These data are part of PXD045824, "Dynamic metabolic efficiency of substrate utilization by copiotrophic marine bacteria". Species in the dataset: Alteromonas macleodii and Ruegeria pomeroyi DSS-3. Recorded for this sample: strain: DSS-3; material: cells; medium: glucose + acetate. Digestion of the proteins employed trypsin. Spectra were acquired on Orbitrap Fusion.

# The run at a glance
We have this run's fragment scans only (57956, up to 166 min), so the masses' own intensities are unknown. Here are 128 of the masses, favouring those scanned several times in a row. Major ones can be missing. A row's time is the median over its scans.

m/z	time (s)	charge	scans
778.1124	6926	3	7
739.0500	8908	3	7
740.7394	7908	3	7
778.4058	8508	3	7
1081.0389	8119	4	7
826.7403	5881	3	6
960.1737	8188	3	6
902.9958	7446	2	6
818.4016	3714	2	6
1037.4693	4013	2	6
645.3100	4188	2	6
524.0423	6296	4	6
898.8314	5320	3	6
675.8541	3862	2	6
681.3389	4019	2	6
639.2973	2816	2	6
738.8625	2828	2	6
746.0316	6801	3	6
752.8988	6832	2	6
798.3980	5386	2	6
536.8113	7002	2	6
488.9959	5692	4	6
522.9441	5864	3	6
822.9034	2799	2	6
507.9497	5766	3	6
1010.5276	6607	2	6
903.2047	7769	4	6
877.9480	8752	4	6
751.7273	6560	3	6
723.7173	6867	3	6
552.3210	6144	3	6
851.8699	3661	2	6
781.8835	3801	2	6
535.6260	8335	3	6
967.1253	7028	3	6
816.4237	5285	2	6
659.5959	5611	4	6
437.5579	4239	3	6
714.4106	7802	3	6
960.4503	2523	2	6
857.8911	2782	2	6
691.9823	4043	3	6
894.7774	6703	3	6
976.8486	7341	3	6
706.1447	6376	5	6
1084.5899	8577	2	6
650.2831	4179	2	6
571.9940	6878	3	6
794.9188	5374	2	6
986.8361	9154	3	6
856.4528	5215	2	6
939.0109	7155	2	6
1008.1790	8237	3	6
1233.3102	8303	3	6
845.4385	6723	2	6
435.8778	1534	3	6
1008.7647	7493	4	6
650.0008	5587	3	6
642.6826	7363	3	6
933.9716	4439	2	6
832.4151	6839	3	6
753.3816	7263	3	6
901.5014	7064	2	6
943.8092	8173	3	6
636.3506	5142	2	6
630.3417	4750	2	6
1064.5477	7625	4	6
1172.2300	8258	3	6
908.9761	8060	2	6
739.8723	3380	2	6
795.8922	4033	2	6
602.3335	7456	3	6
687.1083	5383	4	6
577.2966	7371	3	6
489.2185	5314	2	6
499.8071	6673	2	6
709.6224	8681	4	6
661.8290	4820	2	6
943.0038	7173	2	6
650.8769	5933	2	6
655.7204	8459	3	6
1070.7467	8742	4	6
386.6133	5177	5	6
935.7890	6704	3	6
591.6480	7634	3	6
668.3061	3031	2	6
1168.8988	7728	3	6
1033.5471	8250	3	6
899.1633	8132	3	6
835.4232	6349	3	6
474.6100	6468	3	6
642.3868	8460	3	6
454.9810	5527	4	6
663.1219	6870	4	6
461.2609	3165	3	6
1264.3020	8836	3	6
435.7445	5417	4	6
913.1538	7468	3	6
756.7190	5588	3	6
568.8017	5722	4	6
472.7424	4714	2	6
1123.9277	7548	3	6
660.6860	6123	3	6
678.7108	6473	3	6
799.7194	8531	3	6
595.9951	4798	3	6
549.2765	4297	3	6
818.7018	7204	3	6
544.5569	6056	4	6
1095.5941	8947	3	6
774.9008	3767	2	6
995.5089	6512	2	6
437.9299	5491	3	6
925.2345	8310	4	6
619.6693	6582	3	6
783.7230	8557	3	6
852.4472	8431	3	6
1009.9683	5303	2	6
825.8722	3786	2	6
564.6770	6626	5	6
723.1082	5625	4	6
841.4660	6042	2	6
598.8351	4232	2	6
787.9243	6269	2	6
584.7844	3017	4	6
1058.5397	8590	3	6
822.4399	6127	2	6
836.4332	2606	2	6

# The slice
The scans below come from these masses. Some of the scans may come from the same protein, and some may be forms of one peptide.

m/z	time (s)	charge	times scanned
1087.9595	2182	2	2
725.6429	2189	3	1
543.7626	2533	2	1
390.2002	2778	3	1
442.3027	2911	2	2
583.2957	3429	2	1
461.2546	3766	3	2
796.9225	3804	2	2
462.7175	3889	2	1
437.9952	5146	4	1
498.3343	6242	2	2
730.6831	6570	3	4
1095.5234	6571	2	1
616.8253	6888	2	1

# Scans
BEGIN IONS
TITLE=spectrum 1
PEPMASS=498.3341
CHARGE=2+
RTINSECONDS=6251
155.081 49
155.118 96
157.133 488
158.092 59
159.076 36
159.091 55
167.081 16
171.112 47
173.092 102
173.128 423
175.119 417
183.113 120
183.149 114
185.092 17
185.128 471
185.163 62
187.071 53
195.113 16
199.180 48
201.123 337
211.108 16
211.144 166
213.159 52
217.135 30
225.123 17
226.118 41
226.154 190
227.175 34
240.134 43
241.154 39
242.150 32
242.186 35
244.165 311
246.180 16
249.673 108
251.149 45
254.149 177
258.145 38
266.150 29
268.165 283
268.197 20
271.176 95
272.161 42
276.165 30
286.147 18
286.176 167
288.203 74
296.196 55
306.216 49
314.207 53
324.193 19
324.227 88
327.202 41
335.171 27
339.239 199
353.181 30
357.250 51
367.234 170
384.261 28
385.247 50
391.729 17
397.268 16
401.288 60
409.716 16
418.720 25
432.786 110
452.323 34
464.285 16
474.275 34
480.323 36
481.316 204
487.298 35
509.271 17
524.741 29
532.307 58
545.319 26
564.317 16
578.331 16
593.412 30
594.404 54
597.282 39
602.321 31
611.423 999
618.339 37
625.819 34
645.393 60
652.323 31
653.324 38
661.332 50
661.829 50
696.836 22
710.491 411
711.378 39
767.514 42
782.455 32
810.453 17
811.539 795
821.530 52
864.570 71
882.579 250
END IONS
Peptide: LATVLPLLR
Certainty: almost certain, 99%
Not ruled out: none
Protein: Mechanosensitive ion channel family protein (SPO1871, Q5LS97)
Ion assignments:
155.081,internal AT-H2O
157.133,a2
158.092,y1-NH3
173.092,internal AT
173.128,internal TV-CO
175.119,y1
183.113,internal TV-H2O
183.149,internal LP-CO
185.128,b2
185.163,internal VL-CO
199.180,internal LL-CO
201.123,internal TV
211.144,internal LP
213.159,internal VL
227.175,internal LL
249.673,y4 2+
254.149,internal ATV-H2O
268.165,b3-H2O
271.176,y2-NH3
272.161,internal ATV
286.176,b3
288.203,y2
296.196,internal TVL-H2O
306.216,y5 2+
314.207,internal TVL
324.227,internal LPL
357.250,a4
367.234,b4-H2O
384.261,y3-NH3
385.247,b4
397.268,y7-H2O 2+
401.288,y3
432.786,y8-H2O 2+
481.316,y4-NH3
611.423,y5
710.491,y6
811.539,y7
864.570,y8-H2O
882.579,y8

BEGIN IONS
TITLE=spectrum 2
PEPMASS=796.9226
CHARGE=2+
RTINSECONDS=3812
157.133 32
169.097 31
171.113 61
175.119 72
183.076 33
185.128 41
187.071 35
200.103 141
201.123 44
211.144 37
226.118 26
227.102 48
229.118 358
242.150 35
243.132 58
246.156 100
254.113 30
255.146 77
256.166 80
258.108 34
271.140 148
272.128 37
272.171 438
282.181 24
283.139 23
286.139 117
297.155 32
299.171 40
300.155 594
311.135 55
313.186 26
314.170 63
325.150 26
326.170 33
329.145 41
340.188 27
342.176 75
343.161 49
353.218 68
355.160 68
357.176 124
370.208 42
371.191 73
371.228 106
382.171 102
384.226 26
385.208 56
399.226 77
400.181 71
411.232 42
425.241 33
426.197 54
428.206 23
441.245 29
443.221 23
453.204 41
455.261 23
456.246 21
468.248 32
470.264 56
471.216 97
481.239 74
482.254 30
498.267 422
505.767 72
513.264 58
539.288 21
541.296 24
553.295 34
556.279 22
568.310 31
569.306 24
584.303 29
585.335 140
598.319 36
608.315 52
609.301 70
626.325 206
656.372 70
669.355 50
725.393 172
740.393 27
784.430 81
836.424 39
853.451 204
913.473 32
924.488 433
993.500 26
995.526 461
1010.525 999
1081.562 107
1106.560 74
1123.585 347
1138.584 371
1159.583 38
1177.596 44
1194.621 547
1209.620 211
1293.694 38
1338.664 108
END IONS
Peptide: LDAVAQAAQVQPEPR
Certainty: almost certain, 99%
Not ruled out: none
Protein: Mechanosensitive ion channel family protein (SPO1871, Q5LS97)
Ion assignments:
171.113,internal AV
175.119,y1
187.071,internal DA
200.103,internal AQ
201.123,a2
226.118,internal QP
227.102,internal PE
229.118,b2
242.150,internal AVA
255.146,y2-NH3
271.140,internal AQA
272.171,y2
286.139,internal DAV
299.171,internal VAQ
300.155,b3
342.176,internal AQAA
355.160,internal QPE
357.176,internal DAVA
370.208,internal AVAQ
371.228,a4
399.226,b4
470.264,b5
481.239,y4-NH3
498.267,y4
553.295,y10-H2O 2+
598.319,b6
608.315,y5-H2O
609.301,y5-NH3
626.325,y5
669.355,b7
725.393,y6
740.393,b8
836.424,y7-NH3
853.451,y7
924.488,y8
995.526,y9
1106.560,y10-NH3
1123.585,y10
1177.596,y11-NH3
1194.621,y11
1293.694,y12
Looks chimeric with: AAIEAGAPEQAPLEAR (2+), giving y2 246.156, b3 256.166, b4 385.208, b5 456.246, b6 513.264, b7 584.303, y5 585.335, y6 656.372, y7 784.430, y8 913.473, y9 1010.525, y10 1081.562, y11 1138.584, y12 1209.620, y13 1338.664

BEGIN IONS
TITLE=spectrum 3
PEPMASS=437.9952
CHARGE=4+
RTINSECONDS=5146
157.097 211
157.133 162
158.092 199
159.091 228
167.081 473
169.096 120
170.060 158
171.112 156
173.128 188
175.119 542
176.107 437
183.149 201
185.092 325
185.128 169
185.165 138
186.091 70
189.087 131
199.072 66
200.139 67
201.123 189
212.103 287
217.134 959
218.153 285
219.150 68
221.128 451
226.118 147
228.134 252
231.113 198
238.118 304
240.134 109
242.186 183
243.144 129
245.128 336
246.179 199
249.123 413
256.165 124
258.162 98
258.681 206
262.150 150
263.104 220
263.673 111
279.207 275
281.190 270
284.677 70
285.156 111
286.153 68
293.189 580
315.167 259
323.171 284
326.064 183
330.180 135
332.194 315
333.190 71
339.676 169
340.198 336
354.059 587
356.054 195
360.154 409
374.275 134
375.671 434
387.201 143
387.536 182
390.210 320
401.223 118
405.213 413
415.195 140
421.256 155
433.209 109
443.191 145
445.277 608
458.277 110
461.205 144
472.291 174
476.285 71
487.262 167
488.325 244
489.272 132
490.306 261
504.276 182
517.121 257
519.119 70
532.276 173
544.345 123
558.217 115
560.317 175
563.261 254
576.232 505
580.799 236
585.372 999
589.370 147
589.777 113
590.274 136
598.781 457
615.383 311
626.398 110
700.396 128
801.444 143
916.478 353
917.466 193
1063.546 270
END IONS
Peptide: LKFTVPFDTDPNKVK
Certainty: almost certain, 99%
Not ruled out: none
Protein: Mechanosensitive ion channel family protein (SPO1871, Q5LS97)
Ion assignments:
242.186,b2
246.179,y2
284.677,y5-NH3 2+
293.189,y5 2+
374.275,y3
387.536,y10 3+
401.223,y7 2+
472.291,b4-H2O
488.325,y4
490.306,b4
532.276,y9 2+
580.799,y10 2+
585.372,y5
589.370,b5
700.396,y6
801.444,y7
916.478,y8
1063.546,y9

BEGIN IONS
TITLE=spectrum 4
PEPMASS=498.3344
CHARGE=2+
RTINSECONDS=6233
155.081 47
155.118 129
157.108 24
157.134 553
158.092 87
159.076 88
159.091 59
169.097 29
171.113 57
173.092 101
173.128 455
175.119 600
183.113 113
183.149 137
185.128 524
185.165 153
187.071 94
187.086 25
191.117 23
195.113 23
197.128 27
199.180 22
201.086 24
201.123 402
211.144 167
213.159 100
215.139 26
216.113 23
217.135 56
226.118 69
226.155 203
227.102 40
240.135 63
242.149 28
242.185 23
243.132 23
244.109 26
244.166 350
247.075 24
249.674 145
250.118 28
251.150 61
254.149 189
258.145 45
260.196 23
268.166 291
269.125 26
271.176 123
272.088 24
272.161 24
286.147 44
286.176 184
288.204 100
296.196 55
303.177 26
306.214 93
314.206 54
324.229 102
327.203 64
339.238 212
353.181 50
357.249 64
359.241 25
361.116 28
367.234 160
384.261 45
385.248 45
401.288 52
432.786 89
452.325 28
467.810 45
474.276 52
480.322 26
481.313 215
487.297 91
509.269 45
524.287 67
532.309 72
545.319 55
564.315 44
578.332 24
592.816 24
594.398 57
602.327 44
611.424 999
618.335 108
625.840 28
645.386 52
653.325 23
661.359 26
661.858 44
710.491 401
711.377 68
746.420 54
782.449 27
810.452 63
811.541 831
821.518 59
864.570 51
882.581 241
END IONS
The same precursor as scan 1 and at about the same time. The peaks in common include that scan's y2, y3, y4 2+, y5, y5 2+, y6, y7 and y8.
Peptide: LATVLPLLR
Certainty: almost certain, 99%
Not ruled out: none
Protein: Mechanosensitive ion channel family protein (SPO1871, Q5LS97)
Ion assignments:
155.081,internal AT-H2O
157.108,y1-H2O
157.134,a2
158.092,y1-NH3
173.092,internal AT
173.128,internal TV-CO
175.119,y1
183.113,internal TV-H2O
183.149,internal LP-CO
185.128,b2
185.165,internal VL-CO
201.123,internal TV
211.144,internal LP
213.159,internal VL
249.674,y4 2+
254.149,internal ATV-H2O
268.166,b3-H2O
271.176,y2-NH3
272.161,internal ATV
286.176,b3
288.204,y2
296.196,internal TVL-H2O
306.214,y5 2+
314.206,internal TVL
324.229,internal LPL
357.249,a4
367.234,b4-H2O
384.261,y3-NH3
385.248,b4
401.288,y3
432.786,y8-H2O 2+
480.322,b5-H2O
481.313,y4-NH3
594.398,y5-NH3
611.424,y5
710.491,y6
811.541,y7
864.570,y8-H2O
882.581,y8

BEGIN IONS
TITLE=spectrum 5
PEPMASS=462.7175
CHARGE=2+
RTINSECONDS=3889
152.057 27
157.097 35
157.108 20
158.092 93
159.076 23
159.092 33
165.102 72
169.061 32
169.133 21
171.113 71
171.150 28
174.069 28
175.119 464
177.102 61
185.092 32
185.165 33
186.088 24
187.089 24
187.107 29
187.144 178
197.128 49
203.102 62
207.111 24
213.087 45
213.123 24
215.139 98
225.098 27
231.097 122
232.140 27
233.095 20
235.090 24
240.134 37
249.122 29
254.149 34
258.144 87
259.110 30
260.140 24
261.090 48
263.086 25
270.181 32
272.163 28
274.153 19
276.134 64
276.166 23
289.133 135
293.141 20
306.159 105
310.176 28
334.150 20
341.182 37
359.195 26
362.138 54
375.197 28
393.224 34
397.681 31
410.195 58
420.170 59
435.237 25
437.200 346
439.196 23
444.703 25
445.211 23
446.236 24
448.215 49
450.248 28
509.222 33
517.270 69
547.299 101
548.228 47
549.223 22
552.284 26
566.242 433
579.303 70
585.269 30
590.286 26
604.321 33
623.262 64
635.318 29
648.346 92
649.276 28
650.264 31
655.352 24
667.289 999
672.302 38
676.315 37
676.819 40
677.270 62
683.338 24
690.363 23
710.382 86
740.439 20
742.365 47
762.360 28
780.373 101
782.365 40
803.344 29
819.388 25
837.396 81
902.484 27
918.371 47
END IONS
Peptide: SGLTEMMR
Certainty: almost certain, 99%
Not ruled out: none
Protein: Mechanosensitive ion channel family protein (SPO1871, Q5LS97)
Ion assignments:
157.108,y1-H2O
158.092,y1-NH3
171.113,internal GL
175.119,y1
187.144,internal LT-CO
197.128,internal LT-H2O
203.102,internal TE-CO
213.087,internal TE-H2O
215.139,internal LT
231.097,internal TE
233.095,internal EM-CO
240.134,b3-H2O
258.144,b3
261.090,internal EM
263.086,internal MM
289.133,y2-NH3
306.159,y2
334.150,y5 2+
341.182,b4-H2O
359.195,b4
362.138,internal TEM
410.195,y7-H2O 2+
420.170,y3-NH3
437.200,y3
548.228,y4-H2O
566.242,y4
649.276,y5-H2O
650.264,y5-NH3
667.289,y5
762.360,y6-H2O
780.373,y6
819.388,y7-H2O
837.396,y7

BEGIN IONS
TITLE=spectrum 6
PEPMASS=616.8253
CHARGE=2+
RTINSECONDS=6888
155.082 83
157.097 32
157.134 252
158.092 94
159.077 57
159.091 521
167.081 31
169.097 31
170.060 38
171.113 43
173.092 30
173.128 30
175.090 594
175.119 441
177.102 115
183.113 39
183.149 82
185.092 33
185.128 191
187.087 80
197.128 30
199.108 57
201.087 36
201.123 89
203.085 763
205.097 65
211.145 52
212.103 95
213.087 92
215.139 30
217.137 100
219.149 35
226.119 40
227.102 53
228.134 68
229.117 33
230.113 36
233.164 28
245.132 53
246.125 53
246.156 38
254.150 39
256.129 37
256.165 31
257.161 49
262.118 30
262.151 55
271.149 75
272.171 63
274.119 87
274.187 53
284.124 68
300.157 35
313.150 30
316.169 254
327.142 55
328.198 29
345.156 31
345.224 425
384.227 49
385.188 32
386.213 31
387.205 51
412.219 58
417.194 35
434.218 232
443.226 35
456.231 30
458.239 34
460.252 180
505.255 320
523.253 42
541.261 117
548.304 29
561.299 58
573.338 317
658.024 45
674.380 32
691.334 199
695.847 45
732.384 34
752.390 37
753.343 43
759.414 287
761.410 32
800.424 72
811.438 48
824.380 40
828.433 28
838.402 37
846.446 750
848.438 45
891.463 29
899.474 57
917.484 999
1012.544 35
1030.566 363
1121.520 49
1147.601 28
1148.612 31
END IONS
Peptide: AMIASWLDAVR
Certainty: almost certain, 99%
Not ruled out: none
Protein: Mechanosensitive ion channel family protein (SPO1871, Q5LS97)
Ion assignments:
157.134,internal IA-CO
158.092,y1-NH3
159.077,internal AS
159.091,imm W
171.113,internal AV
175.090,a2
175.119,y1
185.128,internal IA
201.123,internal LD-CO
203.085,b2
217.137,internal MI-CO
229.117,internal LD
245.132,internal MI
246.125,internal SW-CO
257.161,y2-NH3
274.119,internal SW
274.187,y2
300.157,internal LDA
316.169,b3
328.198,y3-NH3
345.156,internal ASW
345.224,y3
387.205,b4
443.226,y4-NH3
456.231,b5-H2O
458.239,internal IASW
460.252,y4
573.338,y5
759.414,y6
828.433,y7-H2O
846.446,y7
899.474,y8-H2O
917.484,y8
1030.566,y9

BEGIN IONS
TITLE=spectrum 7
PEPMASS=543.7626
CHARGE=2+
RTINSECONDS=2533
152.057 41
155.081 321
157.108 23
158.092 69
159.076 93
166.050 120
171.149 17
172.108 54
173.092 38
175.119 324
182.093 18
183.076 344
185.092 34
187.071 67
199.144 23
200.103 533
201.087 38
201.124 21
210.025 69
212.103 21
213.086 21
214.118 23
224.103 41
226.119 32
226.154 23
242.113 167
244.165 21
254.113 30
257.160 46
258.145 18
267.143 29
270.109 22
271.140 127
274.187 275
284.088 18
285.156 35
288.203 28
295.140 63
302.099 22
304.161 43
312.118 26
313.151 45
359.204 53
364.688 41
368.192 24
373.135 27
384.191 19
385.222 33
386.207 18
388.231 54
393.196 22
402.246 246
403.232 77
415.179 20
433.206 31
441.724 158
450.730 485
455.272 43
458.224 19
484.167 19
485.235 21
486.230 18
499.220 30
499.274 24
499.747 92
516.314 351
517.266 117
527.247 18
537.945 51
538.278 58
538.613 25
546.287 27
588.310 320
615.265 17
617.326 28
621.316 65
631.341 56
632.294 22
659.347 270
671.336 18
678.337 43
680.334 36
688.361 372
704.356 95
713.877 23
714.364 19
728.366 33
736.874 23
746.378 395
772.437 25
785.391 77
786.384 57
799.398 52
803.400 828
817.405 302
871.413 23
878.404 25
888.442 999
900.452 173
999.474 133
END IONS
Peptide: ADPGSAADNLR
Certainty: almost certain, 99%
Not ruled out: none
Protein: Mechanosensitive ion channel family protein (SPO1871, Q5LS97)
Ion assignments:
157.108,y1-H2O
158.092,y1-NH3
159.076,a2
175.119,y1
187.071,b2
224.103,internal PGS-H2O
242.113,internal PGS
270.109,internal DPG
288.203,y2
313.151,internal PGSA
364.688,y7-H2O 2+
385.222,y3-NH3
393.196,y8-H2O 2+
402.246,y3
441.724,y9-H2O 2+
450.730,y9 2+
588.310,y5
659.347,y6
728.366,y7-H2O
746.378,y7
785.391,y8-H2O
803.400,y8
900.452,y9
Looks chimeric with: AQAEGDIEVR (2+), giving b2 200.103, b3 271.140, y2 274.187, y3 403.232, y4 516.314, y5 631.341, y6 688.361, y7 817.405, y8 888.442

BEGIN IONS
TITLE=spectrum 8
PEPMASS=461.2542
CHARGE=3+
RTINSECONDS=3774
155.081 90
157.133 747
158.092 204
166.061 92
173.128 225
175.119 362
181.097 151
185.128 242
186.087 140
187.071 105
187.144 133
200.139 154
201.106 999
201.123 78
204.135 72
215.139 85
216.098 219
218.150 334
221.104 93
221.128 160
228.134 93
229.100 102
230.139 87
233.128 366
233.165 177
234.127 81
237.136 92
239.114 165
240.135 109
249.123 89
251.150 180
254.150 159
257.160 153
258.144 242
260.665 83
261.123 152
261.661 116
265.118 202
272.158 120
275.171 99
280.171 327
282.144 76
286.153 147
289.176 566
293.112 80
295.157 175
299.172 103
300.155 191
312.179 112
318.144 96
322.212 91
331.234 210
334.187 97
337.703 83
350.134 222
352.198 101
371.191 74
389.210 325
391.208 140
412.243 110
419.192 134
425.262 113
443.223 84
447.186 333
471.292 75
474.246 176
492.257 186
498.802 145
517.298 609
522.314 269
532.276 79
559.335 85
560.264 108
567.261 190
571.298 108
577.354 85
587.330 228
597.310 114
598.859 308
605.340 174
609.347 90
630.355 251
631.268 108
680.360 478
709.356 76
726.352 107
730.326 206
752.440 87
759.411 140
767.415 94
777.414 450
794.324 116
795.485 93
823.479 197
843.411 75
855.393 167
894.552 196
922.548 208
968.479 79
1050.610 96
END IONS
Peptide: GPVHTIPYGEIAK
Certainty: almost certain, 99%
Not ruled out: none
Protein: Mechanosensitive ion channel family protein (SPO1871, Q5LS97)
Ion assignments:
155.081,b2
200.139,y2-H2O
201.123,y2-NH3
218.150,y2
254.150,b3
282.144,internal GEI-H2O
300.155,internal GEI
318.144,internal PYG
331.234,y3
334.187,internal PVH
350.134,internal YGE
352.198,internal HTI
371.191,internal GEIA
389.210,y7 2+
391.208,b4
447.186,internal PYGE
474.246,b5-H2O
492.257,b5
517.298,y5
587.330,b6-H2O
605.340,b6
680.360,y6
777.414,y7

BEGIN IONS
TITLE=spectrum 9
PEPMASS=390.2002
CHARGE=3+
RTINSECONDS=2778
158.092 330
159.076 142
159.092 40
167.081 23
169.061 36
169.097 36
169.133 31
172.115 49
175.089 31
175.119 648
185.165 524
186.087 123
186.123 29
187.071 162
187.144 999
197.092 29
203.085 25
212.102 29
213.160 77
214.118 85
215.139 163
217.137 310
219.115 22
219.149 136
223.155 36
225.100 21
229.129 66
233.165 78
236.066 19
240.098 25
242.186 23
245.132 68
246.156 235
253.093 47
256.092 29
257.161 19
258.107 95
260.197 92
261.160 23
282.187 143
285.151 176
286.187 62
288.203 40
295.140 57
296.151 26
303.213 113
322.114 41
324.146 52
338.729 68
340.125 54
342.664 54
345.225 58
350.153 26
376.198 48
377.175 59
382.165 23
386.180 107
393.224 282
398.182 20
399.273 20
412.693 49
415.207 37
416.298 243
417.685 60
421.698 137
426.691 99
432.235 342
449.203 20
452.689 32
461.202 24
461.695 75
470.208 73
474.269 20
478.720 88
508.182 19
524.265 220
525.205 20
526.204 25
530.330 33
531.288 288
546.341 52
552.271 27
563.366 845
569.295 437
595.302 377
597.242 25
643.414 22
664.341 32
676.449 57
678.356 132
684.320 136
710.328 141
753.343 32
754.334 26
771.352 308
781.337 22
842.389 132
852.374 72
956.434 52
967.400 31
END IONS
Peptide: LVNASDHWAR
Certainty: almost certain, 99%
Not ruled out: none
Protein: Mechanosensitive ion channel family protein (SPO1871, Q5LS97)
Ion assignments:
158.092,y1-NH3
159.092,imm W
175.119,y1
185.165,a2
213.160,b2
229.129,y2-NH3
246.156,y2
285.151,y4 2+
322.114,internal SDH-H2O
340.125,internal SDH
342.664,y5 2+
377.175,y6-H2O 2+
386.180,y6 2+
412.693,y7-H2O 2+
415.207,y3-NH3
421.698,y7 2+
432.235,y3
470.208,y8-NH3 2+
478.720,y8 2+
526.204,internal SDHW
552.271,y4-NH3
569.295,y4
684.320,y5
753.343,y6-H2O
771.352,y6
842.389,y7
956.434,y8
Looks chimeric with: ADAMFAR (2+), giving b2 187.071, b3 258.107, y3 393.224, y4 524.265, y5 595.302, y6 710.328

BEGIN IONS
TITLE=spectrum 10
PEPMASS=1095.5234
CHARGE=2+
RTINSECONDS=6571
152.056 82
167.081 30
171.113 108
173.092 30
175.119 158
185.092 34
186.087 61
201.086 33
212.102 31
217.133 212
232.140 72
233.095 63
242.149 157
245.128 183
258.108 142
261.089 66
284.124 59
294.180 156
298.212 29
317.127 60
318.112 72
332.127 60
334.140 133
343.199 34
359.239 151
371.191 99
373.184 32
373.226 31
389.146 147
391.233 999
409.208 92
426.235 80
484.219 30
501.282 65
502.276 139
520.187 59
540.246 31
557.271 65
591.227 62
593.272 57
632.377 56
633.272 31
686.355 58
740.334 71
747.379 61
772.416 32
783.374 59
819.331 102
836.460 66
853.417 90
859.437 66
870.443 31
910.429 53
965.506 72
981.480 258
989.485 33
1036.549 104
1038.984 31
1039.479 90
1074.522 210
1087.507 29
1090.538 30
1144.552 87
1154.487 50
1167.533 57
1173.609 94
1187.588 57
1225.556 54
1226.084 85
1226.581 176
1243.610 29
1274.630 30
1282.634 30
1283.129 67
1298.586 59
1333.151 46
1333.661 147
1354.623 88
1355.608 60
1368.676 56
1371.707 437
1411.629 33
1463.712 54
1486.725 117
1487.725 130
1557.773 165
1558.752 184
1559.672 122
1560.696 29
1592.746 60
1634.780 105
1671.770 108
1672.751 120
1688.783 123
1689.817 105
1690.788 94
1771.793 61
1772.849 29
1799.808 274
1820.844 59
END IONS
Peptide: IGAEMMADPTHAEGFLQPFK
Certainty: almost certain, 99%
Not ruled out: none
Protein: Mechanosensitive ion channel family protein (SPO1871, Q5LS97)
Ion assignments:
171.113,b2
242.149,b3
258.108,internal GAE
284.124,internal ADP
294.180,y2
318.112,internal MAD
332.127,internal AEM
334.140,internal EGF
343.199,a4
371.191,b4
373.184,internal QPF
373.226,y3-H2O
389.146,internal GAEM
391.233,y3
484.219,b5-H2O
501.282,y4-H2O
502.276,y4-NH3
632.377,y5
633.272,b6
686.355,y12 2+
819.331,b8
836.460,y7
910.429,y16 2+
965.506,y8
1036.549,y9
1038.984,y19 2+
1154.487,b11
1173.609,y10
1225.556,b12
1274.630,y11
1371.707,y12
1486.725,y13
1487.725,y13 M+1
1557.773,y14
1671.770,b16
1688.783,y15
1799.808,b17

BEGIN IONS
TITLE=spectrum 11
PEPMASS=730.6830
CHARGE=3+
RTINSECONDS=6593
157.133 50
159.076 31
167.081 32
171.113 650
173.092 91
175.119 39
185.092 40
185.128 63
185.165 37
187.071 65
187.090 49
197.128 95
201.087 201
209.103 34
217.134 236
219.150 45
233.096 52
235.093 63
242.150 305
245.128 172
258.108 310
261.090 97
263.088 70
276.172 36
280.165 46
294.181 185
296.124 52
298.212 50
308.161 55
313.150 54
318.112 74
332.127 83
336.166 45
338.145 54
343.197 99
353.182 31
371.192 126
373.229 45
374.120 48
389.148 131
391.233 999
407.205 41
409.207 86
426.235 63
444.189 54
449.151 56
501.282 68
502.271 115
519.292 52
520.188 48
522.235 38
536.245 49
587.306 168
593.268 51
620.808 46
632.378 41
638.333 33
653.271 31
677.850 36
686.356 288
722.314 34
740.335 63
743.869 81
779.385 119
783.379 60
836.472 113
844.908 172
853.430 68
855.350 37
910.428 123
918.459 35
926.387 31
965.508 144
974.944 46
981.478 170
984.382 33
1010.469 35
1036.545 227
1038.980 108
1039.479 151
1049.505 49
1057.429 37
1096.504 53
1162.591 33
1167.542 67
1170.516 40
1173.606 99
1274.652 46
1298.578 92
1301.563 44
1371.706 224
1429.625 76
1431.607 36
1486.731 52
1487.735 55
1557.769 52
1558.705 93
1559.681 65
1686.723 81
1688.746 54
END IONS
The same neutral mass as scan 10, at another charge and at about the same time. Recurring here: scan 10's y10, y11, y12, y12 2+, y13, y14, y16 2+ and y19 2+.
Peptide: IGAEMMADPTHAEGFLQPFK
Certainty: almost certain, 99%
Not ruled out: none
Protein: Mechanosensitive ion channel family protein (SPO1871, Q5LS97)
Ion assignments:
159.076,internal AD-CO
171.113,b2
173.092,internal AE-CO
187.071,internal AD
201.087,internal AE
209.103,internal HA
217.134,internal PF-CO
233.096,internal EM-CO
235.093,internal MM-CO
242.150,b3
245.128,internal PF
258.108,internal GAE
261.090,internal EM
263.088,internal MM
276.172,y2-H2O
294.181,y2
318.112,internal MAD
332.127,internal AEM
336.166,internal PTH
338.145,internal HAE
343.197,a4
353.182,b4-H2O
371.192,b4
389.148,internal GAEM
391.233,y3
407.205,internal PTHA
449.151,internal MMAD
501.282,y4-H2O
519.292,y4
536.245,internal PTHAE
587.306,y10 2+
593.268,internal PTHAEG
632.378,y5
686.356,y12 2+
743.869,y13 2+
779.385,y14 2+
836.472,y7
844.908,y15 2+
910.428,y16 2+
965.508,y8
974.944,y17 2+
1010.469,y18 2+
1036.545,y9
1038.980,y19 2+
1039.479,y19 2+ M+1
1173.606,y10
1274.652,y11
1371.706,y12
1486.731,y13
1487.735,y13 M+1
1557.769,y14

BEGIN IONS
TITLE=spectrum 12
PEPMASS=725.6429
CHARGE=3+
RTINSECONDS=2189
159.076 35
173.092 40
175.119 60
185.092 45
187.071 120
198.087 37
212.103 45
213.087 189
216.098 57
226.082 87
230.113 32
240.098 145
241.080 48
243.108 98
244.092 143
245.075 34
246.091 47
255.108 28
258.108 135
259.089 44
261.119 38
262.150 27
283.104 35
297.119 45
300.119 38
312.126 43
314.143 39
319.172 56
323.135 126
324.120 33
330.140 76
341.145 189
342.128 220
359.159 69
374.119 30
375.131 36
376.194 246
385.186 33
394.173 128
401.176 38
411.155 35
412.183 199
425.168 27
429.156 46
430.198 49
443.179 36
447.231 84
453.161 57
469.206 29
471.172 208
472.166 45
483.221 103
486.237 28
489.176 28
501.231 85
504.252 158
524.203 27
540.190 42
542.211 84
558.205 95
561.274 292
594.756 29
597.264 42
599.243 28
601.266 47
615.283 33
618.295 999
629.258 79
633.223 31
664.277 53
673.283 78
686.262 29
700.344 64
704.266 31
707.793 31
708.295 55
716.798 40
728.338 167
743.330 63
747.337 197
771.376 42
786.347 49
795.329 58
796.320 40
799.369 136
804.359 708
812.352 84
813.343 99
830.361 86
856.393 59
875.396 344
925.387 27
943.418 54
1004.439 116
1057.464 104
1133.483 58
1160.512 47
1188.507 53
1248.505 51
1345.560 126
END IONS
Peptide: EQTAANQSPDEEAGEGGGAGGSR
Certainty: almost certain, 99%
Not ruled out: none
Protein: Mechanosensitive ion channel family protein (SPO1871, Q5LS97)
Ion assignments:
159.076,internal GE-CO
173.092,internal TA
175.119,y1
185.092,internal SP
187.071,internal GE
198.087,internal QS-H2O
213.087,internal PD
216.098,internal QS
226.082,internal GEG-H2O
230.113,a2
240.098,b2-H2O
241.080,b2-NH3
243.108,internal NQ
244.092,internal GEG
245.075,internal DE
258.108,b2
262.150,y2
300.119,internal SPD
314.143,internal ANQ
319.172,y3
330.140,internal NQS
341.145,b3-H2O
342.128,b3-NH3
359.159,b3
374.119,internal DEE
376.194,y4
385.186,internal AANQ
394.173,y10-NH3 2+
401.176,internal ANQS
412.183,b4-H2O
447.231,y5
471.172,internal PDEE
483.221,b5-H2O
486.237,y6-H2O
501.231,b5
504.252,y6
542.211,internal PDEEA
561.274,y7
597.264,b6-H2O
601.266,y8-NH3
618.295,y8
664.277,y15-H2O 2+
673.283,y15 2+
707.793,y16-H2O 2+
716.798,y16 2+
743.330,b7
747.337,y9
786.347,y10-H2O
804.359,y10
812.352,b8-H2O
813.343,b8-NH3
830.361,b8
875.396,y11
1004.439,y12
1133.483,y13
1248.505,y14
1345.560,y15

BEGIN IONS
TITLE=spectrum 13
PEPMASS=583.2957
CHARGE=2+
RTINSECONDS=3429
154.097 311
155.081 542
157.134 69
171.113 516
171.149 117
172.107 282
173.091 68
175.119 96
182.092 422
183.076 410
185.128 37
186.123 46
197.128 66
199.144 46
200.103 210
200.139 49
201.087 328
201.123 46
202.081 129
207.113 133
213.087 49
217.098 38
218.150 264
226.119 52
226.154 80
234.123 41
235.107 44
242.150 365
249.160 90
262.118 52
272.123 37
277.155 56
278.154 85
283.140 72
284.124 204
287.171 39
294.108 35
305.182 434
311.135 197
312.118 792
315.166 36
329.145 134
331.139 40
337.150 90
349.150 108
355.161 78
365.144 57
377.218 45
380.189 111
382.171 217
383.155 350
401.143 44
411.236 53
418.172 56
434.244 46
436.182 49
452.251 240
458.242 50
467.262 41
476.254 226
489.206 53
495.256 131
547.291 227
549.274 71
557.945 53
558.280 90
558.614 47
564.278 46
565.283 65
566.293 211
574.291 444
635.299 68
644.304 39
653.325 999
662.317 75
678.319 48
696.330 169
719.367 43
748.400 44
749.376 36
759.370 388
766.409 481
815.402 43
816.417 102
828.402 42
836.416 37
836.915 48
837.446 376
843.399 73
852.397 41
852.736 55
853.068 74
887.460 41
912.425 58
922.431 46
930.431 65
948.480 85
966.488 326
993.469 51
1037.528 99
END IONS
Peptide: QAEALSNFSAK
Certainty: almost certain, 99%
Not ruled out: none
Protein: Mechanosensitive ion channel family protein (SPO1871, Q5LS97)
Ion assignments:
157.134,internal AL-CO
172.107,a2
173.091,internal AE-CO
182.092,b2-H2O
183.076,b2-NH3
185.128,internal AL
200.103,b2
200.139,y2-H2O
201.087,internal AE
201.123,y2-NH3
202.081,internal SN
207.113,internal FS-CO
217.098,internal FS-H2O
218.150,y2
234.123,internal NF-CO
235.107,internal FS
262.118,internal NF
272.123,internal AEA
287.171,y3-H2O
305.182,y3
311.135,b3-H2O
312.118,b3-NH3
315.166,internal LSN
329.145,b3
331.139,internal SNF-H2O
349.150,internal SNF
382.171,b4-H2O
383.155,b4-NH3
434.244,y4-H2O
436.182,internal SNFS
452.251,y4
495.256,b5-H2O
566.293,y5
574.291,precursor-H2O 2+
653.325,y6
696.330,b7-H2O
748.400,y7-H2O
749.376,y7-NH3
766.409,y7
837.446,y8
843.399,b8-H2O
930.431,b9-H2O
948.480,y9-H2O
966.488,y9
1037.528,y10

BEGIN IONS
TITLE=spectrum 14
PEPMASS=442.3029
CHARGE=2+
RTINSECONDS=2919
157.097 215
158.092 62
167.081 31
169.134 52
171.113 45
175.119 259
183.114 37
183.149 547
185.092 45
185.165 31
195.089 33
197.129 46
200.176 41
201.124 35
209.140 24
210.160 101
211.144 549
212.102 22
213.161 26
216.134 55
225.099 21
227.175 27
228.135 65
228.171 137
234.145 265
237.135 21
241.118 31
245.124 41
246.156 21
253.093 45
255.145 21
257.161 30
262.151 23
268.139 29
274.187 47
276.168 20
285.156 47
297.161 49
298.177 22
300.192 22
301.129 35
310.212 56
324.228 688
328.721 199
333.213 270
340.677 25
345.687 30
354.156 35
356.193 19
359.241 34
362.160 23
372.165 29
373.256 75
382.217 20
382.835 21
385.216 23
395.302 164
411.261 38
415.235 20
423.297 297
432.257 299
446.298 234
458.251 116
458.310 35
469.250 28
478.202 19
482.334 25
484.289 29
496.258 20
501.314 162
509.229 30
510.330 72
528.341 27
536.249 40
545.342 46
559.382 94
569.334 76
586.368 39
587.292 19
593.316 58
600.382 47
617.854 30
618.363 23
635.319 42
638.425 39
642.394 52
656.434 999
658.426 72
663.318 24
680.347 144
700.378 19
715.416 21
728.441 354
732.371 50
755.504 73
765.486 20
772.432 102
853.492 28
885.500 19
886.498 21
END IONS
Peptide: KVPLLVSK
Certainty: almost certain, 99%
Not ruled out: none
Protein: Mechanosensitive ion channel family protein (SPO1871, Q5LS97)
Ion assignments:
200.176,a2
210.160,b2-H2O
211.144,b2-NH3
216.134,y2-H2O
228.171,b2
234.145,y2
300.192,internal LVS
310.212,internal VPL
324.228,internal PLL
328.721,y6 2+
333.213,y3
423.297,internal VPLL
446.298,y4
510.330,internal PLLVS
559.382,y5
638.425,y6-H2O
656.434,y6
755.504,y7
Looks chimeric with: SPDHGKLEPWR (3+), giving y1 175.119, b2 185.092, y3 458.251, y4 587.292, y5 700.378, y7 885.500

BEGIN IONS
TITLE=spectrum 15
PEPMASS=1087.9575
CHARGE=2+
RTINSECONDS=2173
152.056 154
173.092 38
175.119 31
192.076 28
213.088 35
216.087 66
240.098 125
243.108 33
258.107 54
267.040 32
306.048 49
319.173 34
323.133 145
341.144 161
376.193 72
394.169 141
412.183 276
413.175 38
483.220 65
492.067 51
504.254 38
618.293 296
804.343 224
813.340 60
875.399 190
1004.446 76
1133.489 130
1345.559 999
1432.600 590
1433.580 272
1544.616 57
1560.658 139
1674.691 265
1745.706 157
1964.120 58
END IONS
Same neutral mass as scan 12, at another charge and at about the same time. Shared peaks include scan 12's y3, y4, y6, y8, y11, y12, y13 and y15.
Peptide: EQTAANQSPDEEAGEGGGAGGSR
Certainty: almost certain, 99%
Not ruled out: none
Protein: Mechanosensitive ion channel family protein (SPO1871, Q5LS97)
Ion assignments:
173.092,internal TA
175.119,y1
213.088,internal PD
240.098,b2-H2O
243.108,internal NQ
258.107,b2
319.173,y3
341.144,b3-H2O
376.193,y4
412.183,b4-H2O
483.220,b5-H2O
504.254,y6
618.293,y8
813.340,b8-NH3
875.399,y11
1004.446,y12
1133.489,y13
1345.559,y15
1432.600,y16
1560.658,y17
1674.691,y18
1745.706,y19

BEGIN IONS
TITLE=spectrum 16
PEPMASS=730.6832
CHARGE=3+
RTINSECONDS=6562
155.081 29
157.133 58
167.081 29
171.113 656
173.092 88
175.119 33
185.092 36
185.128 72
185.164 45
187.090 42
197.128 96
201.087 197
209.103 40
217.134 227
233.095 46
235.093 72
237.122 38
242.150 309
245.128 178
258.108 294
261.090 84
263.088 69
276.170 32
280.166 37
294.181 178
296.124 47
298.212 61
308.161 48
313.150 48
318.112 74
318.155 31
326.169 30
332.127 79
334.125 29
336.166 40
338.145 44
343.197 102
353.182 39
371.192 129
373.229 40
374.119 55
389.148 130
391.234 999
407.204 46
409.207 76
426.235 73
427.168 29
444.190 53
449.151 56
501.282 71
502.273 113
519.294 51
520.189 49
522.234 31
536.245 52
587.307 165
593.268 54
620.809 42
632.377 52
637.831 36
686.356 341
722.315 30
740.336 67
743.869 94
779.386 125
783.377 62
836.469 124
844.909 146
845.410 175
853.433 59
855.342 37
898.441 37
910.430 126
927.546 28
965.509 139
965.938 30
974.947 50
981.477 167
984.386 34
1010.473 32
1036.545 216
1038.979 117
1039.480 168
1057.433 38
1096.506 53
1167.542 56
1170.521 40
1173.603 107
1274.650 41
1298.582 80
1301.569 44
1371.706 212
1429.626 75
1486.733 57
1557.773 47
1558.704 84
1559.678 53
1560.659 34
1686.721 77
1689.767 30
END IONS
Same precursor as scan 11. Shared peaks include that scan's y13 2+, y14, y14 2+, y15 2+, y16 2+, y17 2+, y18 2+ and y19 2+.
Peptide: IGAEMMADPTHAEGFLQPFK
Certainty: almost certain, 99%
Not ruled out: none
Protein: Mechanosensitive ion channel family protein (SPO1871, Q5LS97)
Ion assignments:
171.113,b2
173.092,internal AE-CO
201.087,internal AE
209.103,internal HA
217.134,internal PF-CO
233.095,internal EM-CO
235.093,internal MM-CO
242.150,b3
245.128,internal PF
258.108,internal GAE
261.090,internal EM
263.088,internal MM
276.170,y2-H2O
294.181,y2
318.112,internal MAD
318.155,internal PTH-H2O
332.127,internal AEM
334.125,internal MMA
336.166,internal PTH
338.145,internal HAE
343.197,a4
353.182,b4-H2O
371.192,b4
389.148,internal GAEM
391.234,y3
407.204,internal PTHA
449.151,internal MMAD
501.282,y4-H2O
519.294,y4
536.245,internal PTHAE
587.307,y10 2+
593.268,internal PTHAEG
632.377,y5
637.831,y11 2+
686.356,y12 2+
743.869,y13 2+
779.386,y14 2+
836.469,y7
844.909,y15 2+
845.410,y15 2+ M+1
910.430,y16 2+
965.509,y8
965.938,y17-H2O 2+
974.947,y17 2+
1010.473,y18 2+
1036.545,y9
1038.979,y19 2+
1039.480,y19 2+ M+1
1173.603,y10
1274.650,y11
1371.706,y12
1486.733,y13
1557.773,y14

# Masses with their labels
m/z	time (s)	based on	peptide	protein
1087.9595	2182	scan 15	EQTAANQSPDEEAGEGGGAGGSR	Mechanosensitive ion channel family protein (Q5LS97)
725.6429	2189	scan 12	EQTAANQSPDEEAGEGGGAGGSR	Mechanosensitive ion channel family protein (Q5LS97)
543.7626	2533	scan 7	ADPGSAADNLR	Mechanosensitive ion channel family protein (Q5LS97)
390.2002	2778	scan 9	LVNASDHWAR	Mechanosensitive ion channel family protein (Q5LS97)
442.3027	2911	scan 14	KVPLLVSK	Mechanosensitive ion channel family protein (Q5LS97)
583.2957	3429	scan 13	QAEALSNFSAK	Mechanosensitive ion channel family protein (Q5LS97)
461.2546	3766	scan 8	GPVHTIPYGEIAK	Mechanosensitive ion channel family protein (Q5LS97)
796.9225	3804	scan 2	LDAVAQAAQVQPEPR	Mechanosensitive ion channel family protein (Q5LS97)
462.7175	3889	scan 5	SGLTEMMR	Mechanosensitive ion channel family protein (Q5LS97)
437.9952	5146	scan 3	LKFTVPFDTDPNKVK	Mechanosensitive ion channel family protein (Q5LS97)
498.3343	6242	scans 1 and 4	LATVLPLLR	Mechanosensitive ion channel family protein (Q5LS97)
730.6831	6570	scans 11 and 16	IGAEMMADPTHAEGFLQPFK	Mechanosensitive ion channel family protein (Q5LS97)
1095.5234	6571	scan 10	IGAEMMADPTHAEGFLQPFK	Mechanosensitive ion channel family protein (Q5LS97)
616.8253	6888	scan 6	AMIASWLDAVR	Mechanosensitive ion channel family protein (Q5LS97)

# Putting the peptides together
- Scans 1, 2, 3, 4, 5, 6, 7, 8, 9, 10, 11, 12, 13, 14, 15 and 16: 12 peptides of Mechanosensitive ion channel family protein (SPO1871, Q5LS97). These scans cover residues 73-87, 100-129, 166-176, 247-256, 312-319, 483-514, 604-616, 629-643 and 649-668 of its 757 residues.